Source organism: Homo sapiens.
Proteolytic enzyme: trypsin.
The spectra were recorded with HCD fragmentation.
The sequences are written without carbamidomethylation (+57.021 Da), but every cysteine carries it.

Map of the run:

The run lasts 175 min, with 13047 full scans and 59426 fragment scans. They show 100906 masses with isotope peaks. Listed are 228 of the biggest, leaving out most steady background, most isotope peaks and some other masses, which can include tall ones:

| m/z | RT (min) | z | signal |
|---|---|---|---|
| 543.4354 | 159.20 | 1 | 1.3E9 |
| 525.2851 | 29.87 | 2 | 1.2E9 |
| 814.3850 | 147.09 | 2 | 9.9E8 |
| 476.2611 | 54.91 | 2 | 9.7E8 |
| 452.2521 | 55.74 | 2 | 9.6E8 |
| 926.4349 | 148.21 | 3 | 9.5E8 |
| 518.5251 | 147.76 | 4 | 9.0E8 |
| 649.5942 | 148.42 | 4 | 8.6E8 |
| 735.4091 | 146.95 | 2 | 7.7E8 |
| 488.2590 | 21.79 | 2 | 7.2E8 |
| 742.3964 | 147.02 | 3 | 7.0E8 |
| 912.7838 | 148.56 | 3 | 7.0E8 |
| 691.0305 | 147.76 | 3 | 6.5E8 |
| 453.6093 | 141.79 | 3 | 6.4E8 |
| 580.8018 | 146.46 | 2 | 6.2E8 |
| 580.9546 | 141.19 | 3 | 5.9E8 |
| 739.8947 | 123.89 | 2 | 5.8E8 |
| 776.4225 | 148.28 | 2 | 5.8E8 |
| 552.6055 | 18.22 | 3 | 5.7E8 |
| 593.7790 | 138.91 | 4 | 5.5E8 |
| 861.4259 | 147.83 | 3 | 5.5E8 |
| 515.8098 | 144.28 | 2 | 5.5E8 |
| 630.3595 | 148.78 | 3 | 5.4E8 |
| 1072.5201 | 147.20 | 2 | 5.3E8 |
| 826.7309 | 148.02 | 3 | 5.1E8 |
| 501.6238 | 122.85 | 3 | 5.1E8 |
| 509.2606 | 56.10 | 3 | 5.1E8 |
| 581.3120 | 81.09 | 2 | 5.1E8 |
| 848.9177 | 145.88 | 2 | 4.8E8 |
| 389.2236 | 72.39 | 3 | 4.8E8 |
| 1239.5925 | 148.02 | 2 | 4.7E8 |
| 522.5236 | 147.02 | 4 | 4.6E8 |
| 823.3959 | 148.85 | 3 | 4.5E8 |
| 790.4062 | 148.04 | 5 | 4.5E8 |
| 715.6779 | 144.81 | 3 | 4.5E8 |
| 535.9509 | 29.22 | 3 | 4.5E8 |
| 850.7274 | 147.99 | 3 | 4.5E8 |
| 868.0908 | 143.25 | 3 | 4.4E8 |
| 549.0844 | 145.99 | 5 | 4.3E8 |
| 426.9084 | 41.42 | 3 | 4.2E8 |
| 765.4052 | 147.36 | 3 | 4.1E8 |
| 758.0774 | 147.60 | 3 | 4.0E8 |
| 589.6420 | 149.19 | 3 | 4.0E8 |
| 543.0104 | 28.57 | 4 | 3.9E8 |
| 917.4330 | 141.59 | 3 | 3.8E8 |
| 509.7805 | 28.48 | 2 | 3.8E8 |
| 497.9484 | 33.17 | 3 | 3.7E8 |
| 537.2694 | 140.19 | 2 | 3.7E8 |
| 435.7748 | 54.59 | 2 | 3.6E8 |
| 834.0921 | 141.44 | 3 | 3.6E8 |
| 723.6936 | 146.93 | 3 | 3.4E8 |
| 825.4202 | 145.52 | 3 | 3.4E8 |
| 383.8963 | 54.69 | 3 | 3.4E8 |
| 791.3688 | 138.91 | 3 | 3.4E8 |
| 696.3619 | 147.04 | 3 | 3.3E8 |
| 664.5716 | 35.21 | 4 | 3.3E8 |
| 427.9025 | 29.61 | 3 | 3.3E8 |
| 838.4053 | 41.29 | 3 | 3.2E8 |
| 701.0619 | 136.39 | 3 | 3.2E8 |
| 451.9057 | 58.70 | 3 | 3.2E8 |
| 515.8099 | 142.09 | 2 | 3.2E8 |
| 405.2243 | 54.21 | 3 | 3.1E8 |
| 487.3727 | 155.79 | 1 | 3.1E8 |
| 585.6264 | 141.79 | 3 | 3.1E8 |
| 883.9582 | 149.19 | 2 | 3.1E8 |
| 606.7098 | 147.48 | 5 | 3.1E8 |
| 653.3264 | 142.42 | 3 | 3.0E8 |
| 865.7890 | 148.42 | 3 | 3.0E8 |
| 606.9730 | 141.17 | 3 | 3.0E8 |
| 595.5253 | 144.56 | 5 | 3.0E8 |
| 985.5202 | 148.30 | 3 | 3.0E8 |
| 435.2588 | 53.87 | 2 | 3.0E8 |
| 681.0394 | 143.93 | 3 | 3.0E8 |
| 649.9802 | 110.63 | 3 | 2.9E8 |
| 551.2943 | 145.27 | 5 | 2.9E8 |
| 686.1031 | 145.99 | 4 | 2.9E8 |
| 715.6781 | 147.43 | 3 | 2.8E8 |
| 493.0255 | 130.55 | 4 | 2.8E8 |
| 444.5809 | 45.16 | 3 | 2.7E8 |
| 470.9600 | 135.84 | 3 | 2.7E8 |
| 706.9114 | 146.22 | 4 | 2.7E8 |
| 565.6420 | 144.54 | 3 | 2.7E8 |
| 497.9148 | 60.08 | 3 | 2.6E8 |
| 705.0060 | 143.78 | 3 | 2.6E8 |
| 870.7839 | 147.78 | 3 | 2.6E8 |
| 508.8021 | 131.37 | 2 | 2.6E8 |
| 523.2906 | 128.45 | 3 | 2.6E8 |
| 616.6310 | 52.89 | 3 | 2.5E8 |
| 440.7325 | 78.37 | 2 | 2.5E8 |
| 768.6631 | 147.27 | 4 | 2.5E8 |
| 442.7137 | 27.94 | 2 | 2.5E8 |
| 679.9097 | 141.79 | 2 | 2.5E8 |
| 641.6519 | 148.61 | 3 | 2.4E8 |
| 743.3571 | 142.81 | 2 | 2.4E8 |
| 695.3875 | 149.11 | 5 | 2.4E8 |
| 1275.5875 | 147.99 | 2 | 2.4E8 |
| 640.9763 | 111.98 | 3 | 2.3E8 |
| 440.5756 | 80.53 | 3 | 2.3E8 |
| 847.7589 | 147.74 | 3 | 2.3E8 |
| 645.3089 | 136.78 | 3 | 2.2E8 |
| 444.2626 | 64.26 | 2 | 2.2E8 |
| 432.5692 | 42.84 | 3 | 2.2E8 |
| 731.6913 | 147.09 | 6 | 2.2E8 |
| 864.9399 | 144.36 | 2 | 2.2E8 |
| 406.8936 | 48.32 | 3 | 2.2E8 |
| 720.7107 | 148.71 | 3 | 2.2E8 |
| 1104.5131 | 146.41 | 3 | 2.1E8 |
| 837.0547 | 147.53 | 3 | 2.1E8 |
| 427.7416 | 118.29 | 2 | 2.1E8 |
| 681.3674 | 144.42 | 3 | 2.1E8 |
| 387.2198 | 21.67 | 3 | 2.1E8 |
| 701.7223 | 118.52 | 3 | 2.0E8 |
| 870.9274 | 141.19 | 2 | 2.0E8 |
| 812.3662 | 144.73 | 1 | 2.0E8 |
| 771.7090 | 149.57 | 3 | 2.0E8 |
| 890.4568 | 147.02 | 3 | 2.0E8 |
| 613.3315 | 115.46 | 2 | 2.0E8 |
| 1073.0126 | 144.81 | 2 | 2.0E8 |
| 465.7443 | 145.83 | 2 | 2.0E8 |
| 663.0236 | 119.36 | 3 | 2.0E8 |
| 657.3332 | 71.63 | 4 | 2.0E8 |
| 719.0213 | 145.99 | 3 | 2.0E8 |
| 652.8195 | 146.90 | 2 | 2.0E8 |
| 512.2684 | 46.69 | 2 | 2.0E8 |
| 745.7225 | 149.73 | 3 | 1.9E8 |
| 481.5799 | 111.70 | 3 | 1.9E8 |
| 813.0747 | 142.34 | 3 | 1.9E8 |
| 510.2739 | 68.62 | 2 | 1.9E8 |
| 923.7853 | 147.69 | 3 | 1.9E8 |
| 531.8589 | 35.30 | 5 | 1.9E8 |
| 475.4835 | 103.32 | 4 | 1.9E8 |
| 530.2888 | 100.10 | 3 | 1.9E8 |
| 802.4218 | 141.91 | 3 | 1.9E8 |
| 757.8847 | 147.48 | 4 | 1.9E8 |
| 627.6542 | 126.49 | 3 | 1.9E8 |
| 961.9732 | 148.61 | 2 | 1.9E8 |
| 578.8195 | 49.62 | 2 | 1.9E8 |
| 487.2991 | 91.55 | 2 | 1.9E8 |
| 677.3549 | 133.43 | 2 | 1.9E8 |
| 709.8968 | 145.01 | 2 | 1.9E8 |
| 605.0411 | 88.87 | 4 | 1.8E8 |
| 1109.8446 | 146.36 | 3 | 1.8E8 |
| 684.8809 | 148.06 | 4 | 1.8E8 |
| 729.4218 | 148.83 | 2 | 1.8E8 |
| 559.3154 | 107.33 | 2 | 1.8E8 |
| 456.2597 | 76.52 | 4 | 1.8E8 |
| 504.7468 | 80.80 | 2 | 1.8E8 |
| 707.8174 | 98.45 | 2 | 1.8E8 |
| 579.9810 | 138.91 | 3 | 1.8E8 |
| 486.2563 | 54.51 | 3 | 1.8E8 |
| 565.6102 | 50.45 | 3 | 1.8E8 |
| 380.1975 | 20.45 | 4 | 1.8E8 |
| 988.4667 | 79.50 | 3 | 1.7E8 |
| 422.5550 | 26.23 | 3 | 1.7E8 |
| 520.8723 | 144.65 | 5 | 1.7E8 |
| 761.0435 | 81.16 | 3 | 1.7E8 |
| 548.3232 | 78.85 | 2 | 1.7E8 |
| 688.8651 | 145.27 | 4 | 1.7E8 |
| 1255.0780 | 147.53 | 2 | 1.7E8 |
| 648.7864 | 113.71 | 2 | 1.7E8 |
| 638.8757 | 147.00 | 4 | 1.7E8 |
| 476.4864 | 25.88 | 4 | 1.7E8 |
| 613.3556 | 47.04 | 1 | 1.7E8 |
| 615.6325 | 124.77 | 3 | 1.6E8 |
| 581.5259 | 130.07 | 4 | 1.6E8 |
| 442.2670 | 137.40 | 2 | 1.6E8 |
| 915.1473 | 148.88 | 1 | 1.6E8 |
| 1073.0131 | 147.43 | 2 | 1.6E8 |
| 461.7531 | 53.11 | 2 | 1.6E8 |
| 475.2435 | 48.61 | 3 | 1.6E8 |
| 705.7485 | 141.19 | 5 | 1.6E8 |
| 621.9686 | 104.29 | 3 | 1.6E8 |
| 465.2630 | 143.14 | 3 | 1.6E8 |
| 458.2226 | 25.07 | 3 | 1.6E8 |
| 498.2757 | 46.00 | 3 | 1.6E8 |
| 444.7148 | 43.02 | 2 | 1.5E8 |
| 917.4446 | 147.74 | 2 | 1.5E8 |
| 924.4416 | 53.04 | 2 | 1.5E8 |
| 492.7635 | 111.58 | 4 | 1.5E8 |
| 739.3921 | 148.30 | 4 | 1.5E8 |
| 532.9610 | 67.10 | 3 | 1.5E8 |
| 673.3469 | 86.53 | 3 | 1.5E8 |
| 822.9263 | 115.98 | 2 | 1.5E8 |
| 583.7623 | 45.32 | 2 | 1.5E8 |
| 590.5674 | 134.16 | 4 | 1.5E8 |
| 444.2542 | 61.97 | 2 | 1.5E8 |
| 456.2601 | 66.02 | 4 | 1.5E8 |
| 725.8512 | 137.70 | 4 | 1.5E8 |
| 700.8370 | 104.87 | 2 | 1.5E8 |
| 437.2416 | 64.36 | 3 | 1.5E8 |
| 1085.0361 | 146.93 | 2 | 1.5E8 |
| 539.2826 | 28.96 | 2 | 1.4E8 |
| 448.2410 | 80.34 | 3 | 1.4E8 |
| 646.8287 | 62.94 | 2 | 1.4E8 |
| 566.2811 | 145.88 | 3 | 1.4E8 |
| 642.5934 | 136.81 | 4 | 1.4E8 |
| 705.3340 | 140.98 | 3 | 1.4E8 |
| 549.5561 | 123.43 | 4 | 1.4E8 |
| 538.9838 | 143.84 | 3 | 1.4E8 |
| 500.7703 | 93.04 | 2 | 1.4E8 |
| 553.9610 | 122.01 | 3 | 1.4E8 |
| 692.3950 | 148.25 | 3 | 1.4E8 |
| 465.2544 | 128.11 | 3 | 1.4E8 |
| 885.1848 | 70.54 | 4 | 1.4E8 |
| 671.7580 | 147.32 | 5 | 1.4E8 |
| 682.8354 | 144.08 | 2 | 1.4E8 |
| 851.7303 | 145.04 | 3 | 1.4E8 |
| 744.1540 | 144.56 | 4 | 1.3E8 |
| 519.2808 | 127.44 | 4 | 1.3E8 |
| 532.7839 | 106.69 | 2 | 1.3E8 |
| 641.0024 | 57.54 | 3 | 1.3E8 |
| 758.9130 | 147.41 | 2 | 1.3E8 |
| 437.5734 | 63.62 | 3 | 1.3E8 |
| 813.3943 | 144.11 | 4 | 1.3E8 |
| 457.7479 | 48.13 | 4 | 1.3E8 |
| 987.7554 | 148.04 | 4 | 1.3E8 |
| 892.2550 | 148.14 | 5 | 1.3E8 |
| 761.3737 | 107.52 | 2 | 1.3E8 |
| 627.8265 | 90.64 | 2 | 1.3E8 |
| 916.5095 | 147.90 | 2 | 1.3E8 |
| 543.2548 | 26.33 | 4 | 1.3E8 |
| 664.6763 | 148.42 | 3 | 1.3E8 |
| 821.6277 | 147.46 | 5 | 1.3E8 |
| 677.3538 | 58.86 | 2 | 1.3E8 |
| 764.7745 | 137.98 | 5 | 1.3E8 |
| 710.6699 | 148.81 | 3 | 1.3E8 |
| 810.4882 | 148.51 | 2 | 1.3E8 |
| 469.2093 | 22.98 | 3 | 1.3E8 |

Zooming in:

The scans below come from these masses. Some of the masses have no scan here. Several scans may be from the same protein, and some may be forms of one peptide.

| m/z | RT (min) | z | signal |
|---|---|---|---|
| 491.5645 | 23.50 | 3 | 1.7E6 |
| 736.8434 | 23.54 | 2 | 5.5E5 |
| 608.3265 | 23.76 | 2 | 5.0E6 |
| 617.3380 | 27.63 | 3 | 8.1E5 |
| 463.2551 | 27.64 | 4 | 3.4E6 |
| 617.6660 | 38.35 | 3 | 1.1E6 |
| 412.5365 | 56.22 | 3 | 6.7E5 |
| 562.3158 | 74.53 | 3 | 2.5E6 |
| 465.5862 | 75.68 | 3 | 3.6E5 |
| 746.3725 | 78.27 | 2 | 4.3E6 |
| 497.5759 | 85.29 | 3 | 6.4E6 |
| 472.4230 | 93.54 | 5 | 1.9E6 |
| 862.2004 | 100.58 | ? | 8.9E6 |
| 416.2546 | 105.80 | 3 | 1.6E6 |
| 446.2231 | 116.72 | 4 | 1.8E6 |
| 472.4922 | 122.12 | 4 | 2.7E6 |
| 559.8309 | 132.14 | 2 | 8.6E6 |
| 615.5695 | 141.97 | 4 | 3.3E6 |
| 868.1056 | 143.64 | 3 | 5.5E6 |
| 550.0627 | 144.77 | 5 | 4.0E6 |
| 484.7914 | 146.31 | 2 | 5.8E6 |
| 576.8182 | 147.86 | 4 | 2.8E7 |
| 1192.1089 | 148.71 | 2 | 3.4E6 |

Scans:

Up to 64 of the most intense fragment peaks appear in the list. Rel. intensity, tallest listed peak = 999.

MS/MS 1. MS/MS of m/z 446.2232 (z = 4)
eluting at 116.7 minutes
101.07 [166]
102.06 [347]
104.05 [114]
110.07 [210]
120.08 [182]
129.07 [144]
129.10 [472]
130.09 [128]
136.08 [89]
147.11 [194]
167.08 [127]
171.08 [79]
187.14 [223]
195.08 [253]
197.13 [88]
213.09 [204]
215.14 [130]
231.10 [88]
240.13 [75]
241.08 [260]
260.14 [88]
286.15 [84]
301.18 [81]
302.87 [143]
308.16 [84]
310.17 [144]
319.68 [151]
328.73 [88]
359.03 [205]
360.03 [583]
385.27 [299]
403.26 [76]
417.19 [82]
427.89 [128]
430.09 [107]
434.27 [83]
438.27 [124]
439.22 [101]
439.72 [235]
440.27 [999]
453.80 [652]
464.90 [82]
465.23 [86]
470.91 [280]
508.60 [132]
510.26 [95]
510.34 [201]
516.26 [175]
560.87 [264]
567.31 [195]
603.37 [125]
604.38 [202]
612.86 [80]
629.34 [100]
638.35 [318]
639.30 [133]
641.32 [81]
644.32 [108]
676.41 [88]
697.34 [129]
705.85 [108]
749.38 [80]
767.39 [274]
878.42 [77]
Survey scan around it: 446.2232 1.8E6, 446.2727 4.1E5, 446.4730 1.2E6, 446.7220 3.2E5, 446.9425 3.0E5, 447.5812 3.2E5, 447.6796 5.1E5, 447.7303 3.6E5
Labelled peaks: y1 147.11; y2 310.17; y3 438.27; y4 567.31; y5 638.35; y5^2+ 319.68; y6 767.39; y10^3+ 427.89; y11^2+ 705.85; y11^3+ 470.91; y12^3+ 508.60; y1-H2O 129.10; y1-NH3 130.09; y6-H2O 749.38; y7-NH3 878.42; y7-H2O^2+ 439.22; y7-NH3^2+ 439.72; y11-NH3^2+ 697.34; b2-H2O 241.08; a1 102.06; a2 231.10; internal-ERM 417.19; internal-ERMV 516.26; Imm-Q 101.07; Imm-M 104.05; Imm-Y 136.08
Call: EEIERMVQEAEKYK [0.99]
From: Heat shock 70 kDa protein 1A (HSPA1A, P0DMV8)

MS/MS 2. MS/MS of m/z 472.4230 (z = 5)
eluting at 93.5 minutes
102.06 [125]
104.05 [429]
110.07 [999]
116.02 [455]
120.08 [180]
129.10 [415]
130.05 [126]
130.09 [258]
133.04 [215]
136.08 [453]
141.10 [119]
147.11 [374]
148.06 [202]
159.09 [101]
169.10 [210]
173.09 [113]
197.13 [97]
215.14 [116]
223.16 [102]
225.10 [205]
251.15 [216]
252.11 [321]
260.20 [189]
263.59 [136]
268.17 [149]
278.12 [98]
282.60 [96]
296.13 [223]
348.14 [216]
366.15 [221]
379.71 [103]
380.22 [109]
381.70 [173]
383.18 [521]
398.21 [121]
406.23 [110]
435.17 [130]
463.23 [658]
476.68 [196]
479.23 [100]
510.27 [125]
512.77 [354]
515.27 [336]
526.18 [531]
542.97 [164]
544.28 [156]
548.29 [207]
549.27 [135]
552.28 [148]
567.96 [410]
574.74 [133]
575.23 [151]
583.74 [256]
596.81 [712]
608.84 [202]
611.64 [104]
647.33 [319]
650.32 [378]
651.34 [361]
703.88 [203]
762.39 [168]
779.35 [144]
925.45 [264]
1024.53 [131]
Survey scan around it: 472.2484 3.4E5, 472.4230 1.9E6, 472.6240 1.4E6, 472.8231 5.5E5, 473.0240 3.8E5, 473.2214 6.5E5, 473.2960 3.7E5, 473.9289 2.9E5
Labelled peaks: y1 147.11; y6 762.39; y6^2+ 381.70; y7 925.45; y7^2+ 463.23; y8 1024.53; y8^2+ 512.77; y9^2+ 548.29; y10^2+ 596.81; y10^3+ 398.21; y11^2+ 647.33; y12^2+ 703.88; y13^3+ 515.27; y14^3+ 544.28; y15^3+ 567.96; y16^3+ 611.64; b2 252.11; b3 366.15; b4 526.18; b4^2+ 263.59; b8^2+ 476.68; b10^2+ 583.74; y1-H2O 129.10; y1-NH3 130.09; b3-H2O 348.14; b10-H2O^2+ 574.74; b10-NH3^2+ 575.23; internal-PA-CO 141.10; internal-PA 169.10; internal-LT-H2O 197.13; internal-LT 215.14; internal-HL-CO 223.16; internal-SH 225.10; internal-HL 251.15; internal-PAV 268.17; internal-ASH-H2O 278.12; internal-ASH 296.13; Imm-M 104.05; Imm-H 110.07; Imm-C(cam) 133.04; Imm-Y 136.08
Call: HNNCMASHLTPAVYARLCDK [0.99]
From: Creatine kinase U-type, mitochondrial (CKMT1A, P12532)

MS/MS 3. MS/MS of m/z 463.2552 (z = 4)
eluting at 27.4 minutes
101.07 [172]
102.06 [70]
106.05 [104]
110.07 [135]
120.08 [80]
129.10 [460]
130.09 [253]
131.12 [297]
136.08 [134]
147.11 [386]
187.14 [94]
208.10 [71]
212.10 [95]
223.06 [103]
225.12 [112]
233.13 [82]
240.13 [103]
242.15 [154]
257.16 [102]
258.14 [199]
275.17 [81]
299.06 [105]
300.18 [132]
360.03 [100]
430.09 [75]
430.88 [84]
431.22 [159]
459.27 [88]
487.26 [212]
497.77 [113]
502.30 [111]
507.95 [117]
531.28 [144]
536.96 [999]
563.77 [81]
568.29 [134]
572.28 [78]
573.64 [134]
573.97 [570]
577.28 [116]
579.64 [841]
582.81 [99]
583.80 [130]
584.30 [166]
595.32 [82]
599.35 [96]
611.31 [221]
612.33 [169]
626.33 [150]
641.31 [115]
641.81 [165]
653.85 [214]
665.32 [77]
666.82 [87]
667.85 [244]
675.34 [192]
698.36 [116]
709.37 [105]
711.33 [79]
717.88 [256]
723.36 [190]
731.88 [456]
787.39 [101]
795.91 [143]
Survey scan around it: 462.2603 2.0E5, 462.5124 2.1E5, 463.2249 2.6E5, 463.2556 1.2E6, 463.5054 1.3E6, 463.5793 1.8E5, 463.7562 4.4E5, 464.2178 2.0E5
Labelled peaks: y1 147.11; y2 275.17; y5 502.30; y6 599.35; y6^2+ 300.18; y16^3+ 507.95; y17^3+ 536.96; y18^3+ 579.64; b2 242.15; b13^2+ 626.33; b16^2+ 731.88; y1-H2O 129.10; y1-NH3 130.09; y2-H2O 257.16; y2-NH3 258.14; b2-NH3 225.12; b16-NH3^2+ 723.36; internal-GPG 212.10; Imm-Q 101.07
Call: LQSPSRARGPGGSPGGLQK [0.99]
From: Protein phosphatase 1 regulatory subunit 14A (PPP1R14A, Q96A00)

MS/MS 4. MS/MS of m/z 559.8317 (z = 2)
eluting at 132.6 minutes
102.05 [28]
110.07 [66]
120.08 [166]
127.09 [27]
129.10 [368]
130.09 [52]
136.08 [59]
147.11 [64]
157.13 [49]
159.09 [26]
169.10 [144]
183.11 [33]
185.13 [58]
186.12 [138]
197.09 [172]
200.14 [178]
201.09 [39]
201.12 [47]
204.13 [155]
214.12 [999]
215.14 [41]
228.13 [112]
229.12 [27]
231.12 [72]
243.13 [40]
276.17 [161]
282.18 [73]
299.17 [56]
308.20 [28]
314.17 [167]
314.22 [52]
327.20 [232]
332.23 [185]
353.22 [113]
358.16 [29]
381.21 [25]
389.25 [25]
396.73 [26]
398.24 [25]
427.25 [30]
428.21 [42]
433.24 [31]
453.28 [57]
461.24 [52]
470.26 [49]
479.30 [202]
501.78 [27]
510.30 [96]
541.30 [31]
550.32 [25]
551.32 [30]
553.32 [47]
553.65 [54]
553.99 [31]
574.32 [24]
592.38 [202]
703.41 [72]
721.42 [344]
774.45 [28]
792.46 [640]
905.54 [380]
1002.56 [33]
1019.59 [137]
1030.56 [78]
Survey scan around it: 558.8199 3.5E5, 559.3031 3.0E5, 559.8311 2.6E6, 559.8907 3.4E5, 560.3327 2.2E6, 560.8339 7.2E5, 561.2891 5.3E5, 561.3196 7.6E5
Labelled peaks: y1 147.11; y2 204.13; y3 332.23; y4 479.30; y5 592.38; y6 721.42; y7 792.46; y7^2+ 396.73; y8 905.54; y8^2+ 453.28; y9 1019.59; y9^2+ 510.30; b2 214.12; b3 327.20; b4 398.24; y1-H2O 129.10; y1-NH3 130.09; y3-H2O 314.22; y6-H2O 703.41; y7-H2O 774.45; y9-NH3 1002.56; y9-NH3^2+ 501.78; b2-NH3 197.09; b4-NH3 381.21; a2 186.12; precursor-NH3^2+ 551.32; internal-LA-CO 157.13; internal-LA 185.13; internal-NL-CO 200.14; internal-AE 201.09; internal-EL-CO 215.14; internal-NL 228.13; internal-EL 243.13; internal-FK 276.17; internal-NLA 299.17; internal-LAE 314.17; internal-LFK 389.25; internal-LAEL 427.25; internal-NLAE 428.21; internal-AELF 461.24; Imm-E 102.05; Imm-F 120.08
Call: VNLAELFKGK [0.99]
From: Peroxiredoxin-5, mitochondrial (PRDX5, P30044)

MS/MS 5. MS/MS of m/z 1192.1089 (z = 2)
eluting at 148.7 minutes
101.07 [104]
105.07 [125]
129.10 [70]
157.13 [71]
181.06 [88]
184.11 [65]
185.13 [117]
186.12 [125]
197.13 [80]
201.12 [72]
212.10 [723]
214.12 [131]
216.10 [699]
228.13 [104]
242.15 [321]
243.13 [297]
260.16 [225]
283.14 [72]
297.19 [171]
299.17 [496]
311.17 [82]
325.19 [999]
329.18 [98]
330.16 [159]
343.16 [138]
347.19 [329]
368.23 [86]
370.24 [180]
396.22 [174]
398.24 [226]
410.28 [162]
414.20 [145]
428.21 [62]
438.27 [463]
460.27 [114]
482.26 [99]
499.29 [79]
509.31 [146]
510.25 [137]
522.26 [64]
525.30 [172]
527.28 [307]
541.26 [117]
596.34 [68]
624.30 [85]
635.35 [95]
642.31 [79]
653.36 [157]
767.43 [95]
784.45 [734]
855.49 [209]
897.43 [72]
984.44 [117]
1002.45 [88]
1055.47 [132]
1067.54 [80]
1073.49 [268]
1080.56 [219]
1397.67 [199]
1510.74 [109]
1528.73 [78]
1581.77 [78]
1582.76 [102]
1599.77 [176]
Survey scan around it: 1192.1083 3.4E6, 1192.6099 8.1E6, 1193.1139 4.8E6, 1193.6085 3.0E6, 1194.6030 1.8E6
Labelled peaks: y2 260.16; y3 347.19; y4 460.27; y7 784.45; y8 855.49; b2 185.13; b3 299.17; b4 398.24; b5 527.28; b9 897.43; b11 1067.54; b15 1528.73; b16 1599.77; y2-H2O 242.15; y2-NH3 243.13; y3-H2O 329.18; y3-NH3 330.16; y7-NH3 767.43; b5-NH3 510.25; b16-H2O 1581.77; a2 157.13; a4 370.24; a5 499.29; internal-GTG 216.10; internal-APN 283.14; internal-PNI 325.19; internal-NVE 343.16; internal-LAPN 396.22; internal-PNII 438.27; internal-PNIIS 525.30; internal-PDGTGL 541.26; internal-PNIISQ 653.36; Imm-Q 101.07
Call: ALNVEPDGTGLTCSLAPNIISQL [0.98]
From: Peroxiredoxin-5, mitochondrial (PRDX5, P30044)

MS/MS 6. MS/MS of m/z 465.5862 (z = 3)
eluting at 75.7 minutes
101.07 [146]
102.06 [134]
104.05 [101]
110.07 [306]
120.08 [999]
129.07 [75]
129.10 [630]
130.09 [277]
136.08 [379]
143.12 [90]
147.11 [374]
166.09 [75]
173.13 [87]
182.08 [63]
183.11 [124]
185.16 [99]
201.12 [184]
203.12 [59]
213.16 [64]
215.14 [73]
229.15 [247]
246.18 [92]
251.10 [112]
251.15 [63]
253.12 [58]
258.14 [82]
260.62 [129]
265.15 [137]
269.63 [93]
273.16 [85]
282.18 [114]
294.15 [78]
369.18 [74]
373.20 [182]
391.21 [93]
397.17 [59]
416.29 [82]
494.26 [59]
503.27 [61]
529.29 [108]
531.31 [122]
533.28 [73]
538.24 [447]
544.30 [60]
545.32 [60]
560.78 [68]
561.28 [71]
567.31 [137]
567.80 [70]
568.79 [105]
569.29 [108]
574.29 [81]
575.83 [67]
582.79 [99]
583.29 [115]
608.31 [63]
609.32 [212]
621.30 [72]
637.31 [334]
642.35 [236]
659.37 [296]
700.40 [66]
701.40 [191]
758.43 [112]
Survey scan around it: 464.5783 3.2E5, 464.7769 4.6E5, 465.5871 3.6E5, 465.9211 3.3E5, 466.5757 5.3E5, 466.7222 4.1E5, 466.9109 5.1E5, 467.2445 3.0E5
Labelled peaks: y1 147.11; y2 246.18; y4 416.29; y5 531.31; y6 659.37; y7 758.43; b3 391.21; b4 538.24; b4^2+ 269.63; b5 637.31; y1-H2O 129.10; y1-NH3 130.09; y2-NH3 229.15; y6-NH3 642.35; y9-NH3^2+ 494.26; b3-H2O 373.20; b4-H2O^2+ 260.62; a5 609.32; internal-IV-CO 185.16; internal-IV 213.16; Imm-Q 101.07; Imm-M 104.05; Imm-F 120.08
Call: RFSM(ox)VVQDGIVK [0.99]
From: Peroxiredoxin-5, mitochondrial (PRDX5, P30044)

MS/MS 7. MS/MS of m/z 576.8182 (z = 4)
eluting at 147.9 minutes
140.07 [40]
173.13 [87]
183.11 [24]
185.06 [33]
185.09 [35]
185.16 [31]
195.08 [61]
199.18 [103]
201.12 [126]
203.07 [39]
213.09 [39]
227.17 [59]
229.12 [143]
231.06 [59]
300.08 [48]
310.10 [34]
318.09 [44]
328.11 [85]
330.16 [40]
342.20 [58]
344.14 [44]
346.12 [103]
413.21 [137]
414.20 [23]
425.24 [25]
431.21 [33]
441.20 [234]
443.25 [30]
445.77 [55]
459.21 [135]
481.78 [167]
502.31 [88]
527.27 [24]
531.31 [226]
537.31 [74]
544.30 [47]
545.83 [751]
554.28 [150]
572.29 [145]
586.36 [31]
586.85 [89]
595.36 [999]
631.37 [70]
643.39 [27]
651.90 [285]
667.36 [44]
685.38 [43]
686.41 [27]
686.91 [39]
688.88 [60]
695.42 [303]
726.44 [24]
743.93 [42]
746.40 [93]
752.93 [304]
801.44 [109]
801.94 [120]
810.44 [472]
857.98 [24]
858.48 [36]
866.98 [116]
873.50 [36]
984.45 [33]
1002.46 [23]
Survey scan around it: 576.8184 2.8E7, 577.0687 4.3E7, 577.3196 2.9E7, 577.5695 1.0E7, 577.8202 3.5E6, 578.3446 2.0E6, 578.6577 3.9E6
Labelled peaks: y7^2+ 445.77; y8^2+ 502.31; y9^2+ 545.83; y10^2+ 595.36; y11^2+ 651.90; y12^2+ 695.42; y13^2+ 752.93; y14^2+ 810.44; y15^2+ 866.98; b3 346.12; b4 459.21; b5 572.29; b6 685.38; b9 1002.46; y6-NH3 726.44; y7-NH3 873.50; y9-NH3^2+ 537.31; y10-H2O^2+ 586.36; y10-NH3^2+ 586.85; y11-NH3^2+ 643.39; y12-H2O^2+ 686.41; y12-NH3^2+ 686.91; y13-H2O^2+ 743.93; y14-H2O^2+ 801.44; y14-NH3^2+ 801.94; y15-H2O^2+ 857.98; b2-H2O 213.09; b3-H2O 328.11; b4-H2O 441.20; b5-H2O 554.28; b6-H2O 667.36; b9-H2O 984.45; a4 431.21; internal-SL-CO 173.13; internal-SL-H2O 183.11; internal-DS-H2O 185.06; internal-LL-CO 199.18; internal-SL 201.12; internal-DS 203.07; internal-LL 227.17; internal-DL 229.12; internal-DD 231.06; internal-DDS-H2O 300.08; internal-DDS 318.09; internal-TDL 330.16; internal-DLL 342.20; internal-LDD 344.14; internal-TDLL 443.25; y15-H2O^2+ iso1 858.48
Call: ETDLLLDDSLVSIFGNRRLK [0.99]
From: Peroxiredoxin-5, mitochondrial (PRDX5, P30044)

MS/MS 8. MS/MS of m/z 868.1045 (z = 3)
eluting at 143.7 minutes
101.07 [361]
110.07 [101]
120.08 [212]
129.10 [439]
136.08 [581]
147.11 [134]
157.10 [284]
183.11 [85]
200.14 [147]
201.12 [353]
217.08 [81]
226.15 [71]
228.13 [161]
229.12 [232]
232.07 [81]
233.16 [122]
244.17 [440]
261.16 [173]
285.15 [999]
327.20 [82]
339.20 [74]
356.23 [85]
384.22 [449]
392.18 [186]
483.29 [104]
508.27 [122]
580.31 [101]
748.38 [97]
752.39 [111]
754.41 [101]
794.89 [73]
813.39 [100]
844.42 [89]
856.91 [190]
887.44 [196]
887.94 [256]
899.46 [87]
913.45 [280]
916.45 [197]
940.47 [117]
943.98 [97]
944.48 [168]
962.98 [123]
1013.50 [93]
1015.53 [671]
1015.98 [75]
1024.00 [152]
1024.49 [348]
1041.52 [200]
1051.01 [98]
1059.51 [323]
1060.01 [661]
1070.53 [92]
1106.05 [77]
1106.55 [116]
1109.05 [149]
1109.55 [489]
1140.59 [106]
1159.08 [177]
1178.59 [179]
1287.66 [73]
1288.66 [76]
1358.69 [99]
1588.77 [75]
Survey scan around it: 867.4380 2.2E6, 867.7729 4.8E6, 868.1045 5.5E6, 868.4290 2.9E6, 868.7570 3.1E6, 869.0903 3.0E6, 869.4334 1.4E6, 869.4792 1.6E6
Labelled peaks: y1 147.11; y6 754.41; y8 940.47; y9 1041.52; y10 1140.59; y11 1287.66; y12 1358.69; y16^2+ 887.44; y17^2+ 943.98; y18^2+ 1024.00; y19^2+ 1059.51; y20^2+ 1109.05; b2 157.10; b3 285.15; b4 384.22; b5 483.29; b22^2+ 1159.08; y9-NH3 1024.49; y19-NH3^2+ 1051.01; a2 129.10; a4 356.23; internal-VQV 327.20; Imm-Q 101.07; Imm-H 110.07; Imm-F 120.08; y16^2+ iso1 887.94; y17^2+ iso1 944.48; y19^2+ iso1 1060.01; y20^2+ iso1 1109.55; y11 iso1 1288.66
Call: GVQVVACLSVNDAFVTGEWGRAHK isolated at M+2 [0.75]; or GVQVVACLSVN(deam)DAFVTGEWGRAHK isolated at M+1 [0.25]
Either deamidation, or the instrument picked a heavier isotope.
From: Peroxiredoxin-5, mitochondrial (PRDX5, P30044)

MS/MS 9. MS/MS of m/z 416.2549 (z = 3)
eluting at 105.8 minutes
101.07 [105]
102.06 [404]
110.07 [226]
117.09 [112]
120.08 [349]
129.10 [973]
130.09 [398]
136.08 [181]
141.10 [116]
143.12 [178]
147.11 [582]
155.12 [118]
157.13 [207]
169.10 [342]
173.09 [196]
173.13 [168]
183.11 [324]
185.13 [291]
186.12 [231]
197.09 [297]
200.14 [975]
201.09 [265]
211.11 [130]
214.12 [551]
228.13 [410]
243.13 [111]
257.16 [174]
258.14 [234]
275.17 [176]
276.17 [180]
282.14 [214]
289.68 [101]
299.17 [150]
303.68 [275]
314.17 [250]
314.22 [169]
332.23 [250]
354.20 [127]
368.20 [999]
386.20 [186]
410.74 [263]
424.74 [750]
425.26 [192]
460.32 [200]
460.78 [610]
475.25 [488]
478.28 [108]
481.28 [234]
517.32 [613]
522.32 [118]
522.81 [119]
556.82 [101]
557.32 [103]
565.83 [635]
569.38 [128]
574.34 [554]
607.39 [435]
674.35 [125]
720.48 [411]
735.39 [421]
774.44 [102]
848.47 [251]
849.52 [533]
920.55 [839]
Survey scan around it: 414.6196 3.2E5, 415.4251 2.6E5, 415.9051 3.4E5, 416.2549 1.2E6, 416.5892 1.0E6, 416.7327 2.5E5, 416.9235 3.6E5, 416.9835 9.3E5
Compared with scan 4, this peptide measures about 128.09 Da heavier. The peaks in common include that scan's b2 and y1. Shifted by that mass: scan 4's y2 to 332.23 (y3 here), y3 to 460.32 (y4 here), y4 to 607.39 (y5 here), y5 to 720.48 (y6 here), y6 to 849.52 (y7 here).
Labelled peaks: y1 147.11; y3 332.23; y4 460.32; y5 607.39; y6 720.48; y7 849.52; y7^2+ 425.26; y8 920.55; y8^2+ 460.78; y9^2+ 517.32; y10^2+ 574.34; b2 214.12; y1-H2O 129.10; y1-NH3 130.09; y3-H2O 314.22; y10-NH3^2+ 565.83; b2-NH3 197.09; a2 186.12; internal-NLA 299.17; internal-LAE 314.17; Imm-E 102.06; Imm-F 120.08
Call: VNLAELFKGKK [0.99]
From: Peroxiredoxin-5, mitochondrial (PRDX5, P30044)

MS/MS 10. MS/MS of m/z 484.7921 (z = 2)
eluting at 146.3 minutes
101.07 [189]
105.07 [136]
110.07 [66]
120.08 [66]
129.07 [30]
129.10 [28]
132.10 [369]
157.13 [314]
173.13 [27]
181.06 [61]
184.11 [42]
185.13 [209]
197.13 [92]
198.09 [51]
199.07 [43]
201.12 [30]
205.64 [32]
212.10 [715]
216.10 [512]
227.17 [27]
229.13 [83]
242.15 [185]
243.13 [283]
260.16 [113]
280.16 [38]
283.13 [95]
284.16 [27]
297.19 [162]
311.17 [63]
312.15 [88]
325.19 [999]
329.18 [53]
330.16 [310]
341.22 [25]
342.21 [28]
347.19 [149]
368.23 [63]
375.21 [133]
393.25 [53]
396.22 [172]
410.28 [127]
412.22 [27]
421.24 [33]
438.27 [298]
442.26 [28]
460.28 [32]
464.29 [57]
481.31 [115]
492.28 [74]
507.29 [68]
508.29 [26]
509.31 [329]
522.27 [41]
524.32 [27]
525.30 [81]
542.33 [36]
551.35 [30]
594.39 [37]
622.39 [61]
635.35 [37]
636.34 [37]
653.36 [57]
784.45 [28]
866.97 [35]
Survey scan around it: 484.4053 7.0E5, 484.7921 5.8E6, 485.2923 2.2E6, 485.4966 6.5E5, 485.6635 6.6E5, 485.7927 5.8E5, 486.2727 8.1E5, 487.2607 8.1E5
Compared with scan 5, the neutral mass is about 1414.63 Da lighter. Shared peaks include scan 5's y2, y3, y4 and y7.
Labelled peaks: y1 132.10; y2 260.16; y3 347.19; y4 460.28; y7 784.45; b2 185.13; b4 396.22; b5 509.31; b6 622.39; y2-H2O 242.15; y2-NH3 243.13; y3-H2O 329.18; y3-NH3 330.16; y4-H2O 442.26; b5-NH3 492.28; a2 157.13; a4 368.23; a5 481.31; a6 594.39; internal-PNI 325.19; internal-NII 341.22; internal-PNII 438.27; internal-PNIIS 525.30; internal-PNIISQ 653.36; Imm-Q 101.07
Call: LAPNIISQL [0.99]
From: Peroxiredoxin-5, mitochondrial (PRDX5, P30044)

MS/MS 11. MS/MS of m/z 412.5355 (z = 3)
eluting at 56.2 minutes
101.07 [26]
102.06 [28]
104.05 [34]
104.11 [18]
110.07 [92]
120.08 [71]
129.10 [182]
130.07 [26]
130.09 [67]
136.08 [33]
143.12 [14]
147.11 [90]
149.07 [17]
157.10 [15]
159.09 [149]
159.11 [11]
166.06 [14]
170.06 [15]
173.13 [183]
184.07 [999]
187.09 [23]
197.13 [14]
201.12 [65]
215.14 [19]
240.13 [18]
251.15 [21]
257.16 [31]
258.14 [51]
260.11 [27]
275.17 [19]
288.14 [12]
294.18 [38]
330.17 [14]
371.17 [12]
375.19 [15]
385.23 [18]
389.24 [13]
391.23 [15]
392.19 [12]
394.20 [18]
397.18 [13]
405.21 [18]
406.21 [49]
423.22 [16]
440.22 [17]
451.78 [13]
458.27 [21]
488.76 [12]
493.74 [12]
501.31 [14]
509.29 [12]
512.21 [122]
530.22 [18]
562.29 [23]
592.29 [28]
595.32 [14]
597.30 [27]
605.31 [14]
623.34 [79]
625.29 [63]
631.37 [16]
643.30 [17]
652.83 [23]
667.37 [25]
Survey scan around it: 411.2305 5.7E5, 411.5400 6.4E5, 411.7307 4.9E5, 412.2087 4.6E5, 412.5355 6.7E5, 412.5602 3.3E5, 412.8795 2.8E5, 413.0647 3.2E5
Labelled peaks: y1 147.11; y2 275.17; y3 406.21; y4 592.29; y7^2+ 488.76; b4 530.22; b5 643.30; y1-H2O 129.10; y1-NH3 130.09; y2-H2O 257.16; y2-NH3 258.14; y4-NH3^2+ 288.14; b3-H2O 397.18; b4-H2O 512.21; b5-H2O 625.29; a1 102.06; Imm-Q 101.07; Imm-M 104.05; Imm-W 159.09
Call: EERDLWMQK isolated at M+1 [0.99]
From: Anillin (ANLN, Q9NQW6)

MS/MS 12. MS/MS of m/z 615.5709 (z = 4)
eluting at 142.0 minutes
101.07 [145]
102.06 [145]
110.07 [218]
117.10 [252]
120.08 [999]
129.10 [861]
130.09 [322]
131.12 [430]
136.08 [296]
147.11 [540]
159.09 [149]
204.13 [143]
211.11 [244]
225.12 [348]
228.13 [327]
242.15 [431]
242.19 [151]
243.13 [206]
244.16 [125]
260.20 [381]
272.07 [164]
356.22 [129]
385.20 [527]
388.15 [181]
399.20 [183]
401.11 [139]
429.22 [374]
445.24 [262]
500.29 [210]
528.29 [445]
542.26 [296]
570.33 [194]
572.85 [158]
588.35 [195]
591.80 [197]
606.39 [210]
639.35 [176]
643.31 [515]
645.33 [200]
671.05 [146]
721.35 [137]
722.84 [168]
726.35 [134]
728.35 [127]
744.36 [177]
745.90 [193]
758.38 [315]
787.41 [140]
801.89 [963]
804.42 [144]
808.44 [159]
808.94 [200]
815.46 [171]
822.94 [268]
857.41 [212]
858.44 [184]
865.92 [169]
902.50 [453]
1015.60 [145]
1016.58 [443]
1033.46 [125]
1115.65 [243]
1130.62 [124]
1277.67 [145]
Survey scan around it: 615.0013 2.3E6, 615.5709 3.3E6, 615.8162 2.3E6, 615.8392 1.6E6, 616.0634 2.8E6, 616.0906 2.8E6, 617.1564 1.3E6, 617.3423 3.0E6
Labelled peaks: none made
Call: no peptide assigned

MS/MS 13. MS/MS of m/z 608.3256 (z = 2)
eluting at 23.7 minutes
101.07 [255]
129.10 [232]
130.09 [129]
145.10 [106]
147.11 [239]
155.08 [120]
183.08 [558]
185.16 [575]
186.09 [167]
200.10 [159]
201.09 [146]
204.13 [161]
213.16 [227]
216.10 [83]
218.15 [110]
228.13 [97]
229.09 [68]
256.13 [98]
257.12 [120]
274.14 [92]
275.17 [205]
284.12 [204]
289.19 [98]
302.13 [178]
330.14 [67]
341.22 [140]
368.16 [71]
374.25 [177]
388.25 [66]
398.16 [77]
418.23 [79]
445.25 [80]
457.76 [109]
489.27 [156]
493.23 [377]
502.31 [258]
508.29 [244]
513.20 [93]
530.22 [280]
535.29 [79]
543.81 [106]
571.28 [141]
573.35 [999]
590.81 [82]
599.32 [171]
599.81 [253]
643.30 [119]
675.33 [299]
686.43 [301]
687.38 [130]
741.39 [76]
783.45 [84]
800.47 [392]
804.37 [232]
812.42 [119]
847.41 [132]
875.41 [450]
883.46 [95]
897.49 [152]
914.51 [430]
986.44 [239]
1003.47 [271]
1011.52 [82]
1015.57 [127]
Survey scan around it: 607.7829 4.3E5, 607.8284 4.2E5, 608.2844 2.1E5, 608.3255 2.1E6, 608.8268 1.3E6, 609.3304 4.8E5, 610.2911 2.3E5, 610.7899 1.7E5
Labelled peaks: y1 147.11; y3 374.25; y4 502.31; y5 573.35; y6 686.43; y7 800.47; y8 914.51; y8^2+ 457.76; y9 1015.57; y9^2+ 508.29; y10^2+ 543.81; b2 201.09; b3 302.13; b5 530.22; b6 643.30; y1-H2O 129.10; y1-NH3 130.09; y7-NH3 783.45; y8-NH3 897.49; y10-NH3^2+ 535.29; b2-H2O 183.08; b3-H2O 284.12; b4-H2O 398.16; b5-NH3 513.20; a3 274.14; precursor-H2O^2+ 599.32; precursor-NH3^2+ 599.81; internal-AQ 200.10; internal-TN 216.10; internal-NI 228.13; internal-NN 229.09; internal-TNN 330.14; Imm-Q 101.07
Call: (ac)-SATNNIAQARK [0.99]
From: Guanine nucleotide-binding protein G(I)/G(S)/G(O) subunit gamma-7 (GNG7, O60262)
Probably co-isolated: IVQAEGEAEAAK (2+, m/z 608.31): b2 213.16; y2 218.15; y3 289.19; b3 341.22; y4 418.23; y5 489.27; y7 675.33; y8 804.37; y9 875.41; y10 1003.47

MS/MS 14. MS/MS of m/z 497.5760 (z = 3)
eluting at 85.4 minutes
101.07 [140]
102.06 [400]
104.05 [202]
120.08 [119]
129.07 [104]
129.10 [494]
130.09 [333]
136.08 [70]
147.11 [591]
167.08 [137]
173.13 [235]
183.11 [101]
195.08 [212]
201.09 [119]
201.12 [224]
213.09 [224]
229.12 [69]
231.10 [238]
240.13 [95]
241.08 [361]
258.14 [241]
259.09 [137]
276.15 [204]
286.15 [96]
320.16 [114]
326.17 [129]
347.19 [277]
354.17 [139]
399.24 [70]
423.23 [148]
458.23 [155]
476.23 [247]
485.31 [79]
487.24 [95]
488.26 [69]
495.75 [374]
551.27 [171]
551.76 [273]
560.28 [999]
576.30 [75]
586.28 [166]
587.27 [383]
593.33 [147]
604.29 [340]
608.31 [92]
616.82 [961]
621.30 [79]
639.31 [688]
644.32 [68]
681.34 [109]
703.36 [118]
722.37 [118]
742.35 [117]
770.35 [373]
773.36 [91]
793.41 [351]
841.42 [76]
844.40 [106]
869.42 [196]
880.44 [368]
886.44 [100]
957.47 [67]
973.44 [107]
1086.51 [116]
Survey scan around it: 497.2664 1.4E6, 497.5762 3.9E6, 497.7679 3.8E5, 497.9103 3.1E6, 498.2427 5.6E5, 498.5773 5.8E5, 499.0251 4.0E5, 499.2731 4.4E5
Relative to scan 1, the neutral mass is about 291.16 Da lighter. The peaks in common include scan 1's y1. Shifted by that mass, divided by the ion's charge: that scan's y4 to 276.15 (y2 here), y5 to 347.19 (y3 here), y6 to 476.23 (y4 here), y11^2+ to 560.28 (y9^2+ here).
Labelled peaks: y1 147.11; y2 276.15; y3 347.19; y4 476.23; y5 604.29; y6 703.36; y8^2+ 495.75; y9^2+ 560.28; y10^2+ 616.82; y11^2+ 681.34; b2 259.09; y1-H2O 129.10; y1-NH3 130.09; y2-H2O 258.14; y5-H2O 586.28; y5-NH3 587.27; y8-NH3^2+ 487.24; y9-H2O^2+ 551.27; y9-NH3^2+ 551.76; y10-NH3^2+ 608.31; b2-H2O 241.08; b3-H2O 354.17; b5-H2O 639.31; b5-H2O^2+ 320.16; b6-H2O 770.35; b7-H2O 869.42; a1 102.06; a2 231.10; internal-EA 201.09; internal-ER 286.15; internal-IER 399.24; Imm-Q 101.07; Imm-M 104.05
Call: EEIERMVQEAEK [0.99]
From: Heat shock 70 kDa protein 1A (HSPA1A, P0DMV8)

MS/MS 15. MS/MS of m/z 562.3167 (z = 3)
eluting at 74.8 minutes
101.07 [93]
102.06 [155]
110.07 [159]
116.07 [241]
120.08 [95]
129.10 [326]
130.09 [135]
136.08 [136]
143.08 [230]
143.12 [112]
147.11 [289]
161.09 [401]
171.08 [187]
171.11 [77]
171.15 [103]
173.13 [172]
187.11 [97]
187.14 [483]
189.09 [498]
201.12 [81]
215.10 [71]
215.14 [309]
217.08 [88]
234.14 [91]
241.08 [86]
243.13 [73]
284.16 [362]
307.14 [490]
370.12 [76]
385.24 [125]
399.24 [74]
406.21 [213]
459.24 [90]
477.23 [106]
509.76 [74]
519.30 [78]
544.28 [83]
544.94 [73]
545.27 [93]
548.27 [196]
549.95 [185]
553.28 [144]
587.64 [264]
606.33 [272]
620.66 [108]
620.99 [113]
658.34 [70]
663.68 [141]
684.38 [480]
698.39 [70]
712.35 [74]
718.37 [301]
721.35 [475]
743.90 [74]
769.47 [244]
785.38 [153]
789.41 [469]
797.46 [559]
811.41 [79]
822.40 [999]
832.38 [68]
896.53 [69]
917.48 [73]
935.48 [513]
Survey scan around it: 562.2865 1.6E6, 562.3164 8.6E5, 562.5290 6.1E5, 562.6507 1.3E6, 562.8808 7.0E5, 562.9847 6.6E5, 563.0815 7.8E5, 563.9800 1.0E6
Labelled peaks: y1 147.11; y2 234.14; y4 477.23; y5 548.27; y7 718.37; y8 789.41; y15^2+ 743.90; b7 684.38; b8 797.46; b8^2+ 399.24; b9 896.53; y1-H2O 129.10; y1-NH3 130.09; a2 171.15; a8 769.47; Imm-E 102.06
Call: VVARSGNIVAGIANESK [0.99]
From: GMP synthase [glutamine-hydrolyzing] (GMPS, P49915)

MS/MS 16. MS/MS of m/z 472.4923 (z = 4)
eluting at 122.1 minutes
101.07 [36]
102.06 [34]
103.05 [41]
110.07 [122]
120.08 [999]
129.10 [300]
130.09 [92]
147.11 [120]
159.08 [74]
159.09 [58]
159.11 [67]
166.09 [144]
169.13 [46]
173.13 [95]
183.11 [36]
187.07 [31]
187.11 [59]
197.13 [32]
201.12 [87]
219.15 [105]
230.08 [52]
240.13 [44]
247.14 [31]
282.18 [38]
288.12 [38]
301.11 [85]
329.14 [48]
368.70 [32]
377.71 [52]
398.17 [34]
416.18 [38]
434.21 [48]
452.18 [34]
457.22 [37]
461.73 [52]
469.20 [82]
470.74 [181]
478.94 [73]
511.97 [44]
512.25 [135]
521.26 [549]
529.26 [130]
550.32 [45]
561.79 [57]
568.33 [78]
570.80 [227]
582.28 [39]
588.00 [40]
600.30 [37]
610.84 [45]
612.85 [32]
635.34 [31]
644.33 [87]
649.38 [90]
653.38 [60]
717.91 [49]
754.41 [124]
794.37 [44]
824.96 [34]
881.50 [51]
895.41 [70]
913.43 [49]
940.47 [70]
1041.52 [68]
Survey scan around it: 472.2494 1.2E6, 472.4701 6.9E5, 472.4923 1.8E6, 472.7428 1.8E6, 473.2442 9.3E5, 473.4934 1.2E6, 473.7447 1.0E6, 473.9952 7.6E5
Labelled peaks: y1 147.11; y5 568.33; y6 754.41; y6^2+ 377.71; y8 940.47; y8^2+ 470.74; y9 1041.52; y9^2+ 521.26; y10^2+ 570.80; y11^2+ 644.33; b2 201.12; b5 529.26; b6 600.30; y1-H2O 129.10; y1-NH3 130.09; y8-H2O^2+ 461.73; y9-H2O^2+ 512.25; y10-H2O^2+ 561.79; b2-H2O 183.11; b3-H2O 282.18; b6-H2O 582.28; a2 173.13; internal-TG 159.08; internal-SV-CO 159.11; internal-DA 187.07; internal-SV 187.11; internal-FV-CO 219.15; internal-ND 230.08; internal-FV 247.14; internal-TGE 288.12; internal-NDA 301.11; internal-VND 329.14; internal-SVND 416.18; Imm-E 102.06; Imm-H 110.07; Imm-F 120.08; Imm-W 159.09
Call: LSVNDAFVTGEWGRAHK [0.99]
From: Peroxiredoxin-5, mitochondrial (PRDX5, P30044)

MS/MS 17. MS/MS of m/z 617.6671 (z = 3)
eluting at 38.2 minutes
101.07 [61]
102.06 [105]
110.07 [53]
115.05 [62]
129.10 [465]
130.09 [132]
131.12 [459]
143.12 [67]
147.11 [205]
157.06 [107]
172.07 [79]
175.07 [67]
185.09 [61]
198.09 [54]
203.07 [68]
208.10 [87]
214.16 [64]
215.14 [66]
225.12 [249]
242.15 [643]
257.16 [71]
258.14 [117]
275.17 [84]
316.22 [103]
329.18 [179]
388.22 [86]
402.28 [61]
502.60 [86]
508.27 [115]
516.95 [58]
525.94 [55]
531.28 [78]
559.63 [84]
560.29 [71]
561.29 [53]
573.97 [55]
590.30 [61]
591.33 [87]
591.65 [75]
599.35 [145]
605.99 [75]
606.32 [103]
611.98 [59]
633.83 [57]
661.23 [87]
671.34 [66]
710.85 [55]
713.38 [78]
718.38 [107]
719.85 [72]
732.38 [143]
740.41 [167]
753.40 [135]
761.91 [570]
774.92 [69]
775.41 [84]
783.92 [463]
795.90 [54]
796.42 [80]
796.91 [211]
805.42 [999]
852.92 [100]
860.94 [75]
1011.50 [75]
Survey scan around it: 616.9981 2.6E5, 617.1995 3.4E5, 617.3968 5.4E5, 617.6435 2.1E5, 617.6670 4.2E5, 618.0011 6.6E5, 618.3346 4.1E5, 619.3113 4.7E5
Labelled peaks: none made
Call: none found

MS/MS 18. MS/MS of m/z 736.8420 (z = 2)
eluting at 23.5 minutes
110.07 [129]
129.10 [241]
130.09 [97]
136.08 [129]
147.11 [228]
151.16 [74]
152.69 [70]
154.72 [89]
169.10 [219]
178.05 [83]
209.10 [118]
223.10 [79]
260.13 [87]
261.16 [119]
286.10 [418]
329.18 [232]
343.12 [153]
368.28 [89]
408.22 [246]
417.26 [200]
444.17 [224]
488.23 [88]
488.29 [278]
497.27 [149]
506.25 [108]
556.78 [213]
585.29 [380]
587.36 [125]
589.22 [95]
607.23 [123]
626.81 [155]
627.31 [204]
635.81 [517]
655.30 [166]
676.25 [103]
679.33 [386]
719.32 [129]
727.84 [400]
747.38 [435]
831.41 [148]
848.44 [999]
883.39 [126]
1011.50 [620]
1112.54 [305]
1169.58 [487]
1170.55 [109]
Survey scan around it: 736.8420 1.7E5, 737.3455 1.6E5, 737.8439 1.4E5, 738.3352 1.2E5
Labelled peaks: y1 147.11; y2 261.16; y3 417.26; y4 488.29; y5 587.36; y6 747.38; y7 848.44; y8 1011.50; y8^2+ 506.25; y9 1112.54; y9^2+ 556.78; y10 1169.58; y10^2+ 585.29; y11^2+ 635.81; y12^2+ 679.33; y1-H2O 129.10; y1-NH3 130.09; y7-NH3 831.41; y11-H2O^2+ 626.81; y11-NH3^2+ 627.31; b3-H2O 286.10; b4-H2O 343.12; b5-H2O 444.17; b6-H2O 607.23; precursor-H2O^2+ 727.84; internal-TGT 260.13; Imm-Y 136.08
Call: DSTGTYTCVARNK [0.99]
From: Neuronal cell adhesion molecule (NRCAM, Q92823)

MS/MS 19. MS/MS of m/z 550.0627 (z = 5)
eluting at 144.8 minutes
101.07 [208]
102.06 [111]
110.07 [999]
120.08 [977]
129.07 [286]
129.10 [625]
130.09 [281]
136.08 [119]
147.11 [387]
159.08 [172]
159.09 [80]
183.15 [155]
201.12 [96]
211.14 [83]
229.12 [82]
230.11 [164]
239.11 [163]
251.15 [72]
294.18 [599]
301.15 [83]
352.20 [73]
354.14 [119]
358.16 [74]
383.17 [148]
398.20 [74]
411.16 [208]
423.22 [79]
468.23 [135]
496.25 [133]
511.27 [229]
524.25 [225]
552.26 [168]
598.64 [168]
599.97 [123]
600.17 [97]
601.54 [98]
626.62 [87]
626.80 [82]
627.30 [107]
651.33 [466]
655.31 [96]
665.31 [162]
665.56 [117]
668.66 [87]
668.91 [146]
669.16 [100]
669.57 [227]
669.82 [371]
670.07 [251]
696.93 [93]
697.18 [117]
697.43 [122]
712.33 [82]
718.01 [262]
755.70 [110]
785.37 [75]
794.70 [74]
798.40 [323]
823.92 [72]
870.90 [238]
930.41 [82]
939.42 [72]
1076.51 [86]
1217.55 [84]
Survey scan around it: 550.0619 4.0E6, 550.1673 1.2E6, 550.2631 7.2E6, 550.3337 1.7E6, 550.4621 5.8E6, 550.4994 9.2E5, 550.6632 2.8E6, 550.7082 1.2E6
Labelled peaks: y1 147.11; y2 294.18; y3 423.22; y4 552.26; y5 651.33; y6 798.40; y7^2+ 468.23; y12^3+ 511.27; y13^2+ 823.92; y14^3+ 598.64; y18^2+ 1076.51; y18^3+ 718.01; y19^3+ 755.70; b2 129.07; y1-H2O 129.10; y1-NH3 130.09; a2 101.07; internal-VE-CO 201.12; internal-VE 229.12; internal-TH 239.11; internal-HL 251.15; internal-THL 352.20; internal-DTH 354.14; internal-VEE 358.16; internal-GDTH 411.16; Imm-E 102.06; Imm-H 110.07; Imm-F 120.08
Call: AGDTHLGGEDFDNRLVNHFVEEFK [0.99]
From: Heat shock 70 kDa protein 1A (HSPA1A, P0DMV8)

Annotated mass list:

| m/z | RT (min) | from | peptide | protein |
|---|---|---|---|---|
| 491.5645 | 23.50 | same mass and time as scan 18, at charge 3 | DSTGTYTCVARNK | NRCAM |
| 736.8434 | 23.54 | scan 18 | DSTGTYTCVARNK | NRCAM |
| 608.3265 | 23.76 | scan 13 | (ac)-SATNNIAQARK | GNG7 |
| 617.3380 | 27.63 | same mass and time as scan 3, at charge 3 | LQSPSRARGPGGSPGGLQK | PPP1R14A |
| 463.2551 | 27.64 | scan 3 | LQSPSRARGPGGSPGGLQK | PPP1R14A |
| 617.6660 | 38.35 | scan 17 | unlabelled | - |
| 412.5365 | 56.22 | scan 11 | EERDLWMQK isolated at M+1 | ANLN |
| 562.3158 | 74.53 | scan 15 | VVARSGNIVAGIANESK | GMPS |
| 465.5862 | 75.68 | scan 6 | RFSM(ox)VVQDGIVK | PRDX5 |
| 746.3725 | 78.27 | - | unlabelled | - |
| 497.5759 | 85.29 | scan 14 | EEIERMVQEAEK | HSPA1A |
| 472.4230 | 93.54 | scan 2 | HNNCMASHLTPAVYARLCDK | CKMT1A |
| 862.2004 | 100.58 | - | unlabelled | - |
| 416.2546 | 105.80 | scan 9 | VNLAELFKGKK | PRDX5 |
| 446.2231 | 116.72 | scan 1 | EEIERMVQEAEKYK | HSPA1A |
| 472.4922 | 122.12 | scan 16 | LSVNDAFVTGEWGRAHK | PRDX5 |
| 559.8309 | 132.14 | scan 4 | VNLAELFKGK | PRDX5 |
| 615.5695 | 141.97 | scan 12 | unlabelled | - |
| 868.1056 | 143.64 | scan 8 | GVQVVACLSVNDAFVTGEWGRAHK isolated at M+2 (uncertain) | PRDX5 |
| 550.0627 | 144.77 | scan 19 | AGDTHLGGEDFDNRLVNHFVEEFK | HSPA1A |
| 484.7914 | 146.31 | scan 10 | LAPNIISQL | PRDX5 |
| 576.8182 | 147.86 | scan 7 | ETDLLLDDSLVSIFGNRRLK | PRDX5 |
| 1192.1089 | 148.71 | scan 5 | ALNVEPDGTGLTCSLAPNIISQL | PRDX5 |

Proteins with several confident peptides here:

- Scans 1, 14 and 19: 3 peptides of Heat shock 70 kDa protein 1A (HSPA1A, P0DMV8). These scans cover residues 223-246 and 513-526 of its 641 residues.
- Scans 4, 5, 6, 7, 8, 9, 10 and 16: 8 peptides of Peroxiredoxin-5, mitochondrial (PRDX5, P30044). These scans cover residues 76-86, 119-142 and 160-214 of its 214 residues.